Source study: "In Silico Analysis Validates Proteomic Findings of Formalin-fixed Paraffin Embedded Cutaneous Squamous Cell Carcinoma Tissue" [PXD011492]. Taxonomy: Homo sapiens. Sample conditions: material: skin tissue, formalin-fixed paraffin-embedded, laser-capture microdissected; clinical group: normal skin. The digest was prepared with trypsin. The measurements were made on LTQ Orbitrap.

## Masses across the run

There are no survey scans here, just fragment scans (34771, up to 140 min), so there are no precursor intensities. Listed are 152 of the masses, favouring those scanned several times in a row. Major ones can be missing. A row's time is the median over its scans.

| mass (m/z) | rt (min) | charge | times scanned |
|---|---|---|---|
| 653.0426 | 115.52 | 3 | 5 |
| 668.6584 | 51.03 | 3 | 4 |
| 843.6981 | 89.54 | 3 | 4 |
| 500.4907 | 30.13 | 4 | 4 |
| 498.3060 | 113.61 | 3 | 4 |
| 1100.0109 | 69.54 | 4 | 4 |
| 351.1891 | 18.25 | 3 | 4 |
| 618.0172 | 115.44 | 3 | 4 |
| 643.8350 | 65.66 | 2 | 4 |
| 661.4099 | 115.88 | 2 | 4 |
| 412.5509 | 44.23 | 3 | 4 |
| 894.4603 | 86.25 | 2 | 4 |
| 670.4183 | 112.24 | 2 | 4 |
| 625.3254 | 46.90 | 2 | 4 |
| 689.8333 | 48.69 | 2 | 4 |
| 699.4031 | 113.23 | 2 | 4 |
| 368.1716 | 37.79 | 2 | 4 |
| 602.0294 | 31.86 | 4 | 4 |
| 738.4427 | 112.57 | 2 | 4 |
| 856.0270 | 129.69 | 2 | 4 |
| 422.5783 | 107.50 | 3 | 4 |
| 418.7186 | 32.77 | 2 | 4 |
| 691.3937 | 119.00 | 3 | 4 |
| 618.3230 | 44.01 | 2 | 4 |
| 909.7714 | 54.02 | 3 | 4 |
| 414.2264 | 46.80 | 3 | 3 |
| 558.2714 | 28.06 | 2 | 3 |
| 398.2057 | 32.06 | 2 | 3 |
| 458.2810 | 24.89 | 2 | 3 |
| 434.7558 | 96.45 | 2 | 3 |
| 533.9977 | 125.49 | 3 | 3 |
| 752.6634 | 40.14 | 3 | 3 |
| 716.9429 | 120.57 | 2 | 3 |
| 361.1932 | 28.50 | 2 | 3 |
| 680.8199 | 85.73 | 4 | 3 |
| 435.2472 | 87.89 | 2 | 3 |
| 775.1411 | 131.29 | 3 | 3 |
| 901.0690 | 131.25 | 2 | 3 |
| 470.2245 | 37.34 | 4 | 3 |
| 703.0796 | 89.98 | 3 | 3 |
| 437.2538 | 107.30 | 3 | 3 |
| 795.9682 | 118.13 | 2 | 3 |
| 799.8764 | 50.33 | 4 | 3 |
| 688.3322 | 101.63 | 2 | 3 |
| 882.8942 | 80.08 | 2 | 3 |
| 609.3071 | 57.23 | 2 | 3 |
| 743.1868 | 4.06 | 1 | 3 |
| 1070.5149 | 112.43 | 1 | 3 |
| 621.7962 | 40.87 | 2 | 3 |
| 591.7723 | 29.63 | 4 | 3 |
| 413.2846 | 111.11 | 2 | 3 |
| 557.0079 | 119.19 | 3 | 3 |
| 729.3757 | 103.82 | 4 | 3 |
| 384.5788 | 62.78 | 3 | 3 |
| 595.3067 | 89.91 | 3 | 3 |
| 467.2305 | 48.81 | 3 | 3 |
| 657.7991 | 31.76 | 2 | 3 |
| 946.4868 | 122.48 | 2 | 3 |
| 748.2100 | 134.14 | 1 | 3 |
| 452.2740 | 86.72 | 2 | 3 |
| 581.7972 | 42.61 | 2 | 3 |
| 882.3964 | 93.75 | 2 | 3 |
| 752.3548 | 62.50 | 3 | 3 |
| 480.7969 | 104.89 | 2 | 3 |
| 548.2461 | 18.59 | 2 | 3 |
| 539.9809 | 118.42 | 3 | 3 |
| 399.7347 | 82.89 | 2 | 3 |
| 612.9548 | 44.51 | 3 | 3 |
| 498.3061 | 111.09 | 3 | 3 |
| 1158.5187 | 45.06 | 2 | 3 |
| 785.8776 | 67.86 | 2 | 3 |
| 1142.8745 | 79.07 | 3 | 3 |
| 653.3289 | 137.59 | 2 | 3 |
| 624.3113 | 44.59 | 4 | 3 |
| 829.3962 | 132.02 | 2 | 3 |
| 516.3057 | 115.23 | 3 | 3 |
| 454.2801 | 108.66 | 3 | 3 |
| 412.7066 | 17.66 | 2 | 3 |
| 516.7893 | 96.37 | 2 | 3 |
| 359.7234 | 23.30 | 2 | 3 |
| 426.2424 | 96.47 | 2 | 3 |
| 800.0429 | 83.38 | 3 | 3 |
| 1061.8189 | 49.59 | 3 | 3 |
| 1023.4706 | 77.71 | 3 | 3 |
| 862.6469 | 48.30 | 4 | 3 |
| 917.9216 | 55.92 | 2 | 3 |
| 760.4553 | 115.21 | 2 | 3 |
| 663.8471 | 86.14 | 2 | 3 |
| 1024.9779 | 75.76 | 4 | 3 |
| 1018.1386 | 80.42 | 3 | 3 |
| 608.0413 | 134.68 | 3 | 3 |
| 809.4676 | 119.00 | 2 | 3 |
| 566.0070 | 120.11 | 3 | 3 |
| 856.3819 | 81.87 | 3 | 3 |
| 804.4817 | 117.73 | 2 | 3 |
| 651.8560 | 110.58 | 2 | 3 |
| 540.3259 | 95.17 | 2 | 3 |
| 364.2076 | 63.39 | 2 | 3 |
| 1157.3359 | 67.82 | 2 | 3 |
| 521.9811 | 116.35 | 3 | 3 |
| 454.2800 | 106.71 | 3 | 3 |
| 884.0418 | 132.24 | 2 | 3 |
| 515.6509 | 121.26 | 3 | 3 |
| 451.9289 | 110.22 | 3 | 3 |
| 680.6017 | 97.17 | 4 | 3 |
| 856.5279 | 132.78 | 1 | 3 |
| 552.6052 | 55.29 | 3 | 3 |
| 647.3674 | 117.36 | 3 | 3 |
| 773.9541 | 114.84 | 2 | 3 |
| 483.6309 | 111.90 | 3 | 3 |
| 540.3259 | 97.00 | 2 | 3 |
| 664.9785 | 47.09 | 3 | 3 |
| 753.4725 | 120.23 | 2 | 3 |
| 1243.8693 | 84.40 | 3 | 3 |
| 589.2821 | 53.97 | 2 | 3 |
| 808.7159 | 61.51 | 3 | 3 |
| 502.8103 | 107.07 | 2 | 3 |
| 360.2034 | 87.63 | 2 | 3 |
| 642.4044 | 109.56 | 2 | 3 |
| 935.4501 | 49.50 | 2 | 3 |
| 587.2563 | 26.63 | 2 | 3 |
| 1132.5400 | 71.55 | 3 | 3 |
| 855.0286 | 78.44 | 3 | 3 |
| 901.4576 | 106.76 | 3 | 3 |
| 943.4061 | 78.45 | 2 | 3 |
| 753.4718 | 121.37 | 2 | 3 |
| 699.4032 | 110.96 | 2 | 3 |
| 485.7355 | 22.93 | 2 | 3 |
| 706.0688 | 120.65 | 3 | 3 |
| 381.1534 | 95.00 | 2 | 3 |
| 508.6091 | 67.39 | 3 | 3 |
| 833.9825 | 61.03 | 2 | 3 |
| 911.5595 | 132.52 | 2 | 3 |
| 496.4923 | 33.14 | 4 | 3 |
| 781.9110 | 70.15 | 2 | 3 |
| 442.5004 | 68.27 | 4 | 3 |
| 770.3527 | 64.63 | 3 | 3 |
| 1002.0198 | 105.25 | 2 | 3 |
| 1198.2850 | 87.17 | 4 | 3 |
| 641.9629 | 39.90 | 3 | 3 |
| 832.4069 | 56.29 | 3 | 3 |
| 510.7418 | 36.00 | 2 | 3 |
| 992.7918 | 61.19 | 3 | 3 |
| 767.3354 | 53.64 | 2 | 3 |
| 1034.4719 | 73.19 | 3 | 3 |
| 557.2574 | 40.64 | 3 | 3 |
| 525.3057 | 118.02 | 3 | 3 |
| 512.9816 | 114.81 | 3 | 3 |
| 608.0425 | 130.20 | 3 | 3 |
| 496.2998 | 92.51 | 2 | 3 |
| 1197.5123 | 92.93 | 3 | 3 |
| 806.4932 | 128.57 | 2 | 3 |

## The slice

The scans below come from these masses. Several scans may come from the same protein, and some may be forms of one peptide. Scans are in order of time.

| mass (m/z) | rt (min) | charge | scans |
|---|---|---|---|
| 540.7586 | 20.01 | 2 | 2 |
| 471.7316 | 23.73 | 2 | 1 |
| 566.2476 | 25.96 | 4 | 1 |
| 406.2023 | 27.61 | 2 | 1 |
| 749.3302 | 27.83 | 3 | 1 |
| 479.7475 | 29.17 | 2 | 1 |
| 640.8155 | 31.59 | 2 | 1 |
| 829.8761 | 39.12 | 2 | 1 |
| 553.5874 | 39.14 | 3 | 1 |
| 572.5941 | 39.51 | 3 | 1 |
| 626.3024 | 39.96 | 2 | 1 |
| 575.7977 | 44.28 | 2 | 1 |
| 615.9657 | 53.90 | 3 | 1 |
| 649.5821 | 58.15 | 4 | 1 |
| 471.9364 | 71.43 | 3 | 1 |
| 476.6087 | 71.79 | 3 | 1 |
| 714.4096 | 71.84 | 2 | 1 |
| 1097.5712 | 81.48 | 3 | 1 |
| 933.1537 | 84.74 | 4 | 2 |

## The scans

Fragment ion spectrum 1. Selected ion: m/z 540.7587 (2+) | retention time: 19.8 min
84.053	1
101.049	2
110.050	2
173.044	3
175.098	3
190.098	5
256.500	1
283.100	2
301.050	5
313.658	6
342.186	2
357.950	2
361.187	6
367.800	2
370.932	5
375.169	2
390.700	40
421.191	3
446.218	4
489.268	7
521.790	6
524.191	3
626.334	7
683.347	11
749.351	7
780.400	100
ID: DGQPGHKGER (firm)
Source protein: Collagen alpha-2(I) chain (COL1A2, P08123)
Annotated peaks: 283.10 = b3-H2O | 342.19 = y6^2 | 361.19 = y3 | 390.70 = y7^2 | 446.22 = y8-NH3^2 | 489.27 = y4 | 626.33 = y5 | 683.35 = y6 | 780.40 = y7

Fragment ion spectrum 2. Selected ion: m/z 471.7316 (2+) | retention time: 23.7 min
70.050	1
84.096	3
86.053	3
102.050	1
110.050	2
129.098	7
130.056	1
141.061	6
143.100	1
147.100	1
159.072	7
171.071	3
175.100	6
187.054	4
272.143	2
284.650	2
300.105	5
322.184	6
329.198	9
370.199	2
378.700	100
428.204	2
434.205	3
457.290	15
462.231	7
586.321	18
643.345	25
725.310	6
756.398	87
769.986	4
ID: GEP(+15.99)GEKGPR (good)
Source protein: Collagen alpha-2(I) chain (COL1A2, P08123)
Annotated peaks: 322.18 = y6^2 | 329.20 = y3 | 378.70 = y7^2 | 457.29 = y4 | 586.32 = y5 | 643.35 = y6 | 756.40 = y7

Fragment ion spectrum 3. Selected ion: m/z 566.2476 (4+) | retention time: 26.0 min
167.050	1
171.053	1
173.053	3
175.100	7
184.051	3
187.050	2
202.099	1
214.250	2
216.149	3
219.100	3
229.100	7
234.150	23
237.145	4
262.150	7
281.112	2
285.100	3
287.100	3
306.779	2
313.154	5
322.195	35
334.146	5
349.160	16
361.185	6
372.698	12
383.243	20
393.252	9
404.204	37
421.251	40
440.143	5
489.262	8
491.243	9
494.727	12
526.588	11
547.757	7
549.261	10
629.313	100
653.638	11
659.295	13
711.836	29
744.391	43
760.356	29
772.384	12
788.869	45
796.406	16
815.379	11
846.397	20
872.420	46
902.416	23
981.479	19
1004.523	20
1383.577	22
ID: DGNP(+15.99)GNDGPP(+15.99)GRDGQP(+15.99)GHKGER (speculative)
Source protein: Collagen alpha-2(I) chain (COL1A2, P08123), if the peptide is right
Annotated peaks: 173.05 = b2 | 287.10 = b3 | 361.19 = y3 | 440.14 = b5-NH3 | 491.24 = y9^2 | 494.73 = y19^4 | 659.30 = y19^3 | 711.84 = y13^2 | 760.36 = y14^2 | 788.87 = y15^2 | 796.41 = y7 | 846.40 = y16^2 | 981.48 = y9

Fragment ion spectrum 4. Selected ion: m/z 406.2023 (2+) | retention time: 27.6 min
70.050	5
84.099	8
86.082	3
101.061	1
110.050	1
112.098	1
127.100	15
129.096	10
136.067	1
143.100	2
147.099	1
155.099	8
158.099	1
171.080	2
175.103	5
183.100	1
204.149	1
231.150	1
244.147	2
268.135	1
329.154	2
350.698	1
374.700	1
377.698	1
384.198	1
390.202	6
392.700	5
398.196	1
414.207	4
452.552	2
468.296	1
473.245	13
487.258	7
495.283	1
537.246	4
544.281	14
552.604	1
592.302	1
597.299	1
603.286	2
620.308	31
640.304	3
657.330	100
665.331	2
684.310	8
ID: GPP(+15.99)GPAGSR (fair)
Source protein: Collagen alpha-2(I) chain (COL1A2, P08123) (or a close relative), if the peptide is right
Annotated peaks: 377.70 = y8^2 | 487.26 = y5 | 544.28 = y6 | 640.30 = y7-NH3 | 657.33 = y7

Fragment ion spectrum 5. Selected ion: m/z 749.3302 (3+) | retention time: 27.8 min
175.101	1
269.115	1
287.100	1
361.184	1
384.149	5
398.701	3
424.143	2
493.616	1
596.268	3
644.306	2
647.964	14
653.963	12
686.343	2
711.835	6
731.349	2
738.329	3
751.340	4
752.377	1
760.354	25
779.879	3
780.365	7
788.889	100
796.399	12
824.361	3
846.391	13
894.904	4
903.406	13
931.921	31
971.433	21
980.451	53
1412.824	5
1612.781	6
ID: DGNPGNDGPP(+15.99)GRDGQP(+15.99)GHKGER (speculative)
Source protein: Collagen alpha-2(I) chain (COL1A2, P08123), if the peptide is right
Annotated peaks: 287.10 = b3 | 361.18 = y3 | 384.15 = b4 | 398.70 = y7^2 | 424.14 = b5-NH3 | 711.84 = y13^2 | 760.35 = y14^2 | 779.88 = y15-H2O^2 | 780.37 = y15-NH3^2 | 788.89 = y15^2 | 796.40 = y7 | 846.39 = y16^2 | 894.90 = y17-NH3^2 | 903.41 = y17^2 | 931.92 = y18^2 | 971.43 = y19-H2O^2 | 980.45 = y19^2

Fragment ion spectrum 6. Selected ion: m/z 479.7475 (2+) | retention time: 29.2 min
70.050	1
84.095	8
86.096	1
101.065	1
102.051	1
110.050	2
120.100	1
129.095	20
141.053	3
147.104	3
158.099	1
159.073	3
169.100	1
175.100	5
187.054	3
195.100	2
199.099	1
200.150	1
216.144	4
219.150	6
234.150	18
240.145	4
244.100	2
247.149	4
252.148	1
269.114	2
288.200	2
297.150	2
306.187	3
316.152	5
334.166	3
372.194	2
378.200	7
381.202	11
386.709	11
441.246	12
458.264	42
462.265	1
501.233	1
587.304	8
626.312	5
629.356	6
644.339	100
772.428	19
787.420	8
ID: GEKGEP(+15.99)GLR (fair)
Source protein: Collagen alpha-2(I) chain (COL1A2, P08123), if the peptide is right
Annotated peaks: 86.10 = imm L/I | 159.07 = a2 | 288.20 = y2 | 297.15 = b3-H2O | 372.19 = b4 | 378.20 = y7-NH3^2 | 441.25 = y4-NH3 | 458.26 = y4 | 501.23 = b5 | 587.30 = y5 | 644.34 = y6 | 772.43 = y7

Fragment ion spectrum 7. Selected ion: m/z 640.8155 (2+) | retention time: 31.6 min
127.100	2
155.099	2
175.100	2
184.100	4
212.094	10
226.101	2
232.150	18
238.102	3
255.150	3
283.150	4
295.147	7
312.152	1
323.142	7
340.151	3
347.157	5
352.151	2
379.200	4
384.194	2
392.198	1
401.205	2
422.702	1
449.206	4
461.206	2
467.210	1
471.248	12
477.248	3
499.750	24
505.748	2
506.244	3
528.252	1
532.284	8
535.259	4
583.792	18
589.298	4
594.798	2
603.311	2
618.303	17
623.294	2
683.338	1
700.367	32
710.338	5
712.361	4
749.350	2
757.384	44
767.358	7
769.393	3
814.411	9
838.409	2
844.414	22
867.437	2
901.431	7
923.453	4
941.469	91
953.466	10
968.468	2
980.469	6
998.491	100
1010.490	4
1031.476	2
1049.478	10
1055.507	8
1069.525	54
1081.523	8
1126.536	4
ID: not identified

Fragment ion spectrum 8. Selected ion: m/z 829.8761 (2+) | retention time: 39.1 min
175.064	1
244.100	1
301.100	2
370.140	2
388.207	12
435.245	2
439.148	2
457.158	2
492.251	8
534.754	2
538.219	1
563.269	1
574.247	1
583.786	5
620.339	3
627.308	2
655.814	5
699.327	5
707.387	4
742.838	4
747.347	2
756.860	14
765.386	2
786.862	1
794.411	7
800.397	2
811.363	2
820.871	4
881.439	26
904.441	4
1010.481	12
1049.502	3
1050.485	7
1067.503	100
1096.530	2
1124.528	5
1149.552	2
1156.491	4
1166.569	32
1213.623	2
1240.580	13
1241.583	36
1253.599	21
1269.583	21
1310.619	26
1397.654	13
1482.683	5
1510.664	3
ID: SSSSGSVGESSSKGPRY (firm)
Source protein: Keratin, type I cytoskeletal 10 (KRT10, P13645) (or a close relative)
Annotated peaks: 492.25 = y4 | 574.25 = b7-H2O | 583.79 = y11^2 | 620.34 = y5 | 627.31 = y12^2 | 655.81 = y13^2 | 699.33 = y14^2 | 742.84 = y15^2 | 794.41 = y7 | 820.87 = prec-H2O^2 | 881.44 = y8 | 1010.48 = y9 | 1049.50 = y10-H2O | 1050.49 = y10-NH3 | 1067.50 = y10 | 1149.55 = y11-NH3 | 1166.57 = y11 | 1253.60 = y12 | 1310.62 = y13 | 1397.65 = y14

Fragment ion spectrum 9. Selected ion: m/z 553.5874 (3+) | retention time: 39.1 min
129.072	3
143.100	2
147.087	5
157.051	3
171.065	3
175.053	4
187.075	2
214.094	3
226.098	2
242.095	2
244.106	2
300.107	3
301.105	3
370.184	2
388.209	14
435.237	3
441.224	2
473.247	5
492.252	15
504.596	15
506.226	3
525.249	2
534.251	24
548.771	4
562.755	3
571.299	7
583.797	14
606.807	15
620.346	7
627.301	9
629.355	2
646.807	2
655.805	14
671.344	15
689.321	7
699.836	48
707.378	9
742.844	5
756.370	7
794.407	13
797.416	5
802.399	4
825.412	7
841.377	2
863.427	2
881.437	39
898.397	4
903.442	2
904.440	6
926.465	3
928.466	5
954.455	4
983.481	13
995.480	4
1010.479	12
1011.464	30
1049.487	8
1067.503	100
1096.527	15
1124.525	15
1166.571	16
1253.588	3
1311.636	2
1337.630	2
Same neutral mass as scan 8, in a different charge state and at about the same time. Recurring here: that scan's y7, y8, y9, y10, y11, y12, y12^2 and y15^2.
ID: SSSSGSVGESSSKGPRY (firm)
Source protein: Keratin, type I cytoskeletal 10 (KRT10, P13645) (or a close relative)
Annotated peaks: 441.22 = y8^2 | 492.25 = y4 | 525.25 = y10-H2O^2 | 534.25 = y10^2 | 620.35 = y5 | 627.30 = y12^2 | 646.81 = y13-H2O^2 | 707.38 = y6 | 742.84 = y15^2 | 794.41 = y7 | 863.43 = y8-H2O | 881.44 = y8 | 1010.48 = y9 | 1049.49 = y10-H2O | 1067.50 = y10 | 1166.57 = y11 | 1253.59 = y12

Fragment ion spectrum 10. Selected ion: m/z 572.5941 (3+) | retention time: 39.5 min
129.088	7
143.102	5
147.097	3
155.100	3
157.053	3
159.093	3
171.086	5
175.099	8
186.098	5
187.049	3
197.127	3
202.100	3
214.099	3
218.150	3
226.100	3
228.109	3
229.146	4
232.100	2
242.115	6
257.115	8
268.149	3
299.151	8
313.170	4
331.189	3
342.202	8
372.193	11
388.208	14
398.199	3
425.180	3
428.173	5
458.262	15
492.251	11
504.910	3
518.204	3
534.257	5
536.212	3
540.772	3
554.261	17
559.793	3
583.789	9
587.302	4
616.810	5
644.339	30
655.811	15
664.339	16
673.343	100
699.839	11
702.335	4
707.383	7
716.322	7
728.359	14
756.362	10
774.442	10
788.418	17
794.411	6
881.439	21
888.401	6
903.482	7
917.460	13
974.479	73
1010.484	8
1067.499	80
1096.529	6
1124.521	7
ID: (+57.02)-SSSSGSVGESSSKGPRY (tentative)
Source protein: Keratin, type I cytoskeletal 10 (KRT10, P13645) (or a close relative), if the peptide is right
Annotated peaks: 492.25 = y4 | 534.26 = y10^2 | 583.79 = y11^2 | 655.81 = y13^2 | 707.38 = y6 | 794.41 = y7 | 881.44 = y8 | 1010.48 = y9 | 1067.50 = y10

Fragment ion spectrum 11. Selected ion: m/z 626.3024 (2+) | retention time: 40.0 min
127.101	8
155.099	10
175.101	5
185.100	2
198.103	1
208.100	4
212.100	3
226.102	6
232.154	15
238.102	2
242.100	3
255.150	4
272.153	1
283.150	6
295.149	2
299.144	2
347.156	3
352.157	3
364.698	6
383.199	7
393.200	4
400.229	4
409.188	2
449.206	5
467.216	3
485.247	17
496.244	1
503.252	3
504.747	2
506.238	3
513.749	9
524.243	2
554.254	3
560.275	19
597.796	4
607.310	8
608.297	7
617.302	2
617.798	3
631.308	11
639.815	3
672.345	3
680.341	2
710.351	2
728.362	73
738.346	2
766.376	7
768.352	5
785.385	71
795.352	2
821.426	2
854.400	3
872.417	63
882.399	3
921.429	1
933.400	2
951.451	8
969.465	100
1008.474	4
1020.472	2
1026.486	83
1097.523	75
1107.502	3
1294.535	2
ID: GPAGPSGPAGK(+27.99)DGR (good)
Source protein: Collagen alpha-2(I) chain (COL1A2, P08123)
Annotated peaks: 393.20 = y8^2 | 449.21 = b6-H2O | 467.22 = b6 | 485.25 = y10^2 | 503.25 = y4 | 504.75 = y11-H2O^2 | 506.24 = b7-H2O | 513.75 = y11^2 | 524.24 = b7 | 554.25 = internal PAGK(+27.99)DG | 560.28 = y5 | 597.80 = y13^2 | 617.30 = prec-H2O^2 | 617.80 = prec-NH3^2 | 631.31 = y6 | 710.35 = y7-H2O | 728.36 = y7 | 768.35 = y8-NH3 | 785.39 = y8 | 854.40 = y9-H2O | 872.42 = y9 | 951.45 = y10-H2O | 969.47 = y10 | 1008.47 = y11-H2O | 1020.47 = b12 | 1026.49 = y11 | 1097.52 = y12

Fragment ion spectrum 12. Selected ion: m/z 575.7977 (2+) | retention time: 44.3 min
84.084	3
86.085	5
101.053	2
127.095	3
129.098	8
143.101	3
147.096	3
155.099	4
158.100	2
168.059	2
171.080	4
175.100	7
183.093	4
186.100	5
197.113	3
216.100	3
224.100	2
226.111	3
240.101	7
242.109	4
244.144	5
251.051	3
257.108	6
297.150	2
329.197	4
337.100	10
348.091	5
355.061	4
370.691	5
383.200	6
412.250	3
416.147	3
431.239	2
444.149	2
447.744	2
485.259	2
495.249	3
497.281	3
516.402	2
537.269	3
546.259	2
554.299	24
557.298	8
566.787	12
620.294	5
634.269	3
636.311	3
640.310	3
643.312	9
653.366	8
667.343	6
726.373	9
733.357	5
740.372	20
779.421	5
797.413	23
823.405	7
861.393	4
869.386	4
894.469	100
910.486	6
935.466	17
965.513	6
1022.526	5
ID: QGAPGSVGPAGPR (firm)
Source protein: Collagen alpha-2(I) chain (COL1A2, P08123)
Annotated peaks: 224.10 = internal PGS-H2O | 240.10 = b3-NH3 | 242.11 = internal PGS | 329.20 = y3 | 383.20 = y4-NH3 | 447.74 = y10^2 | 495.25 = internal PGSVGP | 497.28 = y5 | 537.27 = y6-NH3 | 554.30 = y6 | 566.79 = prec-H2O^2 | 636.31 = b8-H2O | 653.37 = y7 | 733.36 = b9-H2O | 779.42 = y9-H2O | 797.41 = y9 | 894.47 = y10 | 965.51 = y11 | 1022.53 = y12

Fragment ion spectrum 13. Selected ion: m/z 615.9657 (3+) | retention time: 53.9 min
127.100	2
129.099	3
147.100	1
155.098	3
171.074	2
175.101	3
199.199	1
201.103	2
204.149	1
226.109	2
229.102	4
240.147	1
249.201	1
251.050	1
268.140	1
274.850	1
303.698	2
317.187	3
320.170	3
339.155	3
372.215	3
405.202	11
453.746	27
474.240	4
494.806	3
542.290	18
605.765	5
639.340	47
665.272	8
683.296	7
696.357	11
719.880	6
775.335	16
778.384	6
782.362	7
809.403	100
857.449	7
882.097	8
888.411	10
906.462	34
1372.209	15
ID: TGPP(+15.99)GP(+15.99)SGISGPP(+15.99)GPP(+15.99)GPAGK (speculative) or TGP(+15.99)P(+15.99)GPSGISGPP(+15.99)GPP(+15.99)GPAGK (speculative)
These differ only in where the modification sits.
Source protein: Collagen alpha-2(I) chain (COL1A2, P08123), if the peptide is right
Annotated peaks for the first candidate: 171.07 = internal P(+15.99)G | 320.17 = y7^2 | 372.22 = y4 | 405.20 = y9^2 | 453.75 = y10^2 | 542.29 = y6 | 639.34 = y7 | 665.27 = b8-H2O | 683.30 = b8 | 696.36 = y8 | 778.38 = b9-H2O | 809.40 = y9 | 906.46 = y10

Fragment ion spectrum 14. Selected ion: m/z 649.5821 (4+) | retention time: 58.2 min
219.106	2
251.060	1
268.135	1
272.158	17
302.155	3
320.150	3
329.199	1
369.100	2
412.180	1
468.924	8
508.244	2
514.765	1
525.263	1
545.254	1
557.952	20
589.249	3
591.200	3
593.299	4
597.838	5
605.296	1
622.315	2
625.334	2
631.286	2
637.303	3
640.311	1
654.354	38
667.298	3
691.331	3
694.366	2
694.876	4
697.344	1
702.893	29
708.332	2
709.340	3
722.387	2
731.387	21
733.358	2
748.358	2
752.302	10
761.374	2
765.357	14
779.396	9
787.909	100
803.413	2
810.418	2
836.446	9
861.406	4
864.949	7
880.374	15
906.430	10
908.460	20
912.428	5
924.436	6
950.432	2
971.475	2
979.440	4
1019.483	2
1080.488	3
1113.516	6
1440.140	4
ID: TGPP(+15.99)GPSGISGPP(+15.99)GPP(+15.99)GPAGKEGLRGPR (speculative)
Source protein: Collagen alpha-2(I) chain (COL1A2, P08123), if the peptide is right
Annotated peaks: 329.20 = y3 | 412.18 = internal P(+15.99)GPSG | 468.92 = y14^3 | 525.26 = internal P(+15.99)GPSGI | 597.84 = y12^2 | 654.35 = y13^2 | 667.30 = b8 | 694.37 = y14-NH3^2 | 702.89 = y14^2 | 722.39 = y15-H2O^2 | 731.39 = y15^2 | 779.40 = y16-NH3^2 | 787.91 = y16^2 | 836.45 = y17^2 | 864.95 = y18^2 | 906.43 = b11-H2O | 908.46 = y19^2 | 924.44 = b11

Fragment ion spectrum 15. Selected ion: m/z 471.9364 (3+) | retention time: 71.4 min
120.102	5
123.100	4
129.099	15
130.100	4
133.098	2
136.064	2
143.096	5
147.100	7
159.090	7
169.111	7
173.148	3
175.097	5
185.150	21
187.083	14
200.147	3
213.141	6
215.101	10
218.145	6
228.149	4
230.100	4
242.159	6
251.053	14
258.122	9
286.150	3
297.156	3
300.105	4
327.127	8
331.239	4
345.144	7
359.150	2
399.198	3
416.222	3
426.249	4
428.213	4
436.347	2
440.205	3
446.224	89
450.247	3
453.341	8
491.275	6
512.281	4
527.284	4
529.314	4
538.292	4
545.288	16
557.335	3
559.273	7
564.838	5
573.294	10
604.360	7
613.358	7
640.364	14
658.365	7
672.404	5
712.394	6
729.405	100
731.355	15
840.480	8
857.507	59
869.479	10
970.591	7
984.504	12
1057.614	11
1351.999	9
ID: VDAASLKGLNNLAK (firm)
Source protein: Decorin (DCN, P07585)
Annotated peaks: 215.10 = b2 | 218.15 = y2 | 331.24 = y3 | 529.31 = y10^2 | 564.84 = y11^2 | 672.40 = y6 | 712.39 = y7-NH3 | 729.41 = y7 | 840.48 = y8-NH3 | 857.51 = y8 | 970.59 = y9 | 1057.61 = y10

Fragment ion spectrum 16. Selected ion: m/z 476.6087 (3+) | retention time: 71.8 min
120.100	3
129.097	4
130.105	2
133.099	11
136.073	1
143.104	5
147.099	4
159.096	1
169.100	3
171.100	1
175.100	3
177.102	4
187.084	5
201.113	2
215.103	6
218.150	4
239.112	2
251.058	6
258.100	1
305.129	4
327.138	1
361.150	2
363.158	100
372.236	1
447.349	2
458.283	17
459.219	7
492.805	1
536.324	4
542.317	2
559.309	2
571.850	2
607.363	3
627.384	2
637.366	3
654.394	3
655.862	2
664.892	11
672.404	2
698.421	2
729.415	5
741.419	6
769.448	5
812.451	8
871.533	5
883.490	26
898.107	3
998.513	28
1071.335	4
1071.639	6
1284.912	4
ID: VDAASLK(+14.02)GLNNLAK (tentative)
Source protein: Decorin (DCN, P07585), if the peptide is right
Annotated peaks: 215.10 = b2 | 218.15 = y2 | 492.81 = y9^2 | 536.32 = y10^2 | 559.31 = y5 | 571.85 = y11^2 | 607.36 = y12^2 | 664.89 = y13^2 | 672.40 = y6 | 729.42 = y7 | 871.53 = y8 | 1071.64 = y10

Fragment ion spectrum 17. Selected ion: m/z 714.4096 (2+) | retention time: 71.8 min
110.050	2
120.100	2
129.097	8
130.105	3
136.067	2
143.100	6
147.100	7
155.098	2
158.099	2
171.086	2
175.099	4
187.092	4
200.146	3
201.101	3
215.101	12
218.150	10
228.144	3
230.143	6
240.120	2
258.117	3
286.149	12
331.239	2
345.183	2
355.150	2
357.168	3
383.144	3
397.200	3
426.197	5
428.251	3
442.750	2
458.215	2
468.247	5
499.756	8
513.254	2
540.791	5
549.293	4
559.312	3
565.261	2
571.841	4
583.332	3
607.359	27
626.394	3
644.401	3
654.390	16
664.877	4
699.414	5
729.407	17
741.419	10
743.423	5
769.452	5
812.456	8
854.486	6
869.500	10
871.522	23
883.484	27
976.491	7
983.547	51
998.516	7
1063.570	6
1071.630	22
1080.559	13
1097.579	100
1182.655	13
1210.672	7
Relative to scan 15, the neutral mass is about 14.02 Da heavier. The peaks in common include scan 15's b2, y2, y3 and y7. Shifted by that mass, divided by the ion's charge: scan 15's y8 to 871.52, y10 to 1071.63, y11^2 to 571.84.
ID: VDAASLK(+14.02)GLNNLAK (good)
Source protein: Decorin (DCN, P07585)
Annotated peaks: 215.10 = b2 | 218.15 = y2 | 331.24 = y3 | 357.17 = b4 | 426.20 = b5-H2O | 428.25 = y4-NH3 | 540.79 = b11-NH3^2 | 549.29 = b11^2 | 559.31 = y5 | 571.84 = y11^2 | 607.36 = y12^2 | 664.88 = y13^2 | 699.41 = b7 | 729.41 = y7 | 854.49 = y8-NH3 | 869.50 = b9 | 871.52 = y8 | 983.55 = b10 | 1071.63 = y10 | 1080.56 = b11-NH3 | 1097.58 = b11 | 1210.67 = b12

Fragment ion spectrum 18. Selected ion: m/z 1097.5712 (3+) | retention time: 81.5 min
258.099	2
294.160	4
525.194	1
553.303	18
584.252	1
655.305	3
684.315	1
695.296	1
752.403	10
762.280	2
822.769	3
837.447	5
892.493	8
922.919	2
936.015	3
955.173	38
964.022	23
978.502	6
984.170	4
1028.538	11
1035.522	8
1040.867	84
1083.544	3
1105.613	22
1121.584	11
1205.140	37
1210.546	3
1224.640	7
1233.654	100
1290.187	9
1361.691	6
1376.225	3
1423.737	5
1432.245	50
ID: GLP(+15.99)GSP(+15.99)GNIGPAGKEGPVGLP(+15.99)GIDGRPGPIGPAGAR (speculative)
Source protein: Collagen alpha-2(I) chain (COL1A2, P08123), if the peptide is right
Annotated peaks: 553.30 = y12^2 | 695.30 = b8-NH3 | 752.40 = y16^2 | 837.45 = y18^2 | 892.49 = y10 | 964.02 = y21^2 | 1028.54 = y22^2 | 1040.87 = y34^3 | 1105.61 = y12 | 1205.14 = y26^2 | 1224.64 = y27-H2O^2 | 1233.65 = y27^2 | 1290.19 = y28^2 | 1423.74 = y31-NH3^2 | 1432.25 = y31^2

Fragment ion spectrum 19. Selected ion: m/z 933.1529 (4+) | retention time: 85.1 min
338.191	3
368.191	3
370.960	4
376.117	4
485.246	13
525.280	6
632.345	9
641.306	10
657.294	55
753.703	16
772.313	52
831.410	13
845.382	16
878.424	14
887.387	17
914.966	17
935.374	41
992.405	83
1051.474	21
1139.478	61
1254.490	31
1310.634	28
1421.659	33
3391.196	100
ID: GPQGHQGP(+15.99)AGPP(+15.99)GPPGP(+15.99)P(+15.99)GPPGVSGGGYDFGYDGDFYR (speculative) or GPQGHQGP(+15.99)AGPPGPP(+15.99)GP(+15.99)P(+15.99)GPPGVSGGGYDFGYDGDFYR (speculative) or GP(+15.99)QGHQGPAGPP(+15.99)GPPGP(+15.99)P(+15.99)GPPGVSGGGYDFGYDGDFYR (speculative) or GP(+15.99)QGHQGPAGPPGPP(+15.99)GP(+15.99)P(+15.99)GPPGVSGGGYDFGYDGDFYR (speculative)
These differ only in where the modification sits.
Source protein: Collagen alpha-2(I) chain (COL1A2, P08123), if the peptide is right
Annotated peaks for the first candidate: 485.25 = y3 | 657.29 = y5 | 772.31 = y6 | 935.37 = y7 | 992.41 = y8 | 1139.48 = y9 | 1254.49 = y10 | 1421.66 = b16

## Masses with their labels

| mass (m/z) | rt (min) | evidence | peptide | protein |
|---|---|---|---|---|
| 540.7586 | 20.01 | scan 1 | DGQPGHKGER | COL1A2 |
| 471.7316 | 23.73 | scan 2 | GEP(+15.99)GEKGPR | COL1A2 |
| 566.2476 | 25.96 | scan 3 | DGNP(+15.99)GNDGPP(+15.99)GRDGQP(+15.99)GHKGER (only a guess) | COL1A2, if the peptide is right |
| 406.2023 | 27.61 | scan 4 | GPP(+15.99)GPAGSR (uncertain) | COL1A2 (or a close relative), if the peptide is right |
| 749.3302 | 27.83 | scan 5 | DGNPGNDGPP(+15.99)GRDGQP(+15.99)GHKGER (only a guess) | COL1A2, if the peptide is right |
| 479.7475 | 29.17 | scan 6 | GEKGEP(+15.99)GLR (uncertain) | COL1A2, if the peptide is right |
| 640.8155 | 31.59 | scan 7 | no label | - |
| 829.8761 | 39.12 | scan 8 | SSSSGSVGESSSKGPRY | KRT10 (or a close relative) |
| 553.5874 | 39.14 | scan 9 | SSSSGSVGESSSKGPRY | KRT10 (or a close relative) |
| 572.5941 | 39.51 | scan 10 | (+57.02)-SSSSGSVGESSSKGPRY (only a guess) | KRT10 (or a close relative), if the peptide is right |
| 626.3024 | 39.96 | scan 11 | GPAGPSGPAGK(+27.99)DGR | COL1A2 |
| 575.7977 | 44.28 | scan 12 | QGAPGSVGPAGPR | COL1A2 |
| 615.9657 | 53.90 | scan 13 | TGPP(+15.99)GP(+15.99)SGISGPP(+15.99)GPP(+15.99)GPAGK (only a guess) | COL1A2, if the peptide is right |
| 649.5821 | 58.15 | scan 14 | TGPP(+15.99)GPSGISGPP(+15.99)GPP(+15.99)GPAGKEGLRGPR (only a guess) | COL1A2, if the peptide is right |
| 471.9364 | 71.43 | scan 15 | VDAASLKGLNNLAK | DCN |
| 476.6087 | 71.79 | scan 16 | VDAASLK(+14.02)GLNNLAK (only a guess) | DCN, if the peptide is right |
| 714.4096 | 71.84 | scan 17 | VDAASLK(+14.02)GLNNLAK | DCN |
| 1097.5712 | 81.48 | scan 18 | GLP(+15.99)GSP(+15.99)GNIGPAGKEGPVGLP(+15.99)GIDGRPGPIGPAGAR (only a guess) | COL1A2, if the peptide is right |
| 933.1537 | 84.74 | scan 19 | GPQGHQGP(+15.99)AGPP(+15.99)GPPGP(+15.99)P(+15.99)GPPGVSGGGYDFGYDGDFYR (only a guess) | COL1A2, if the peptide is right |

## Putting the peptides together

- Scans 1, 2, 11 and 12: 4 peptides of Collagen alpha-2(I) chain (COL1A2, P08123). These scans cover residues 939-948, 1009-1017 and 1041-1067 of its 1366 residues. Scans 3, 4, 5, 6, 13, 14, 18 and 19 may belong here too.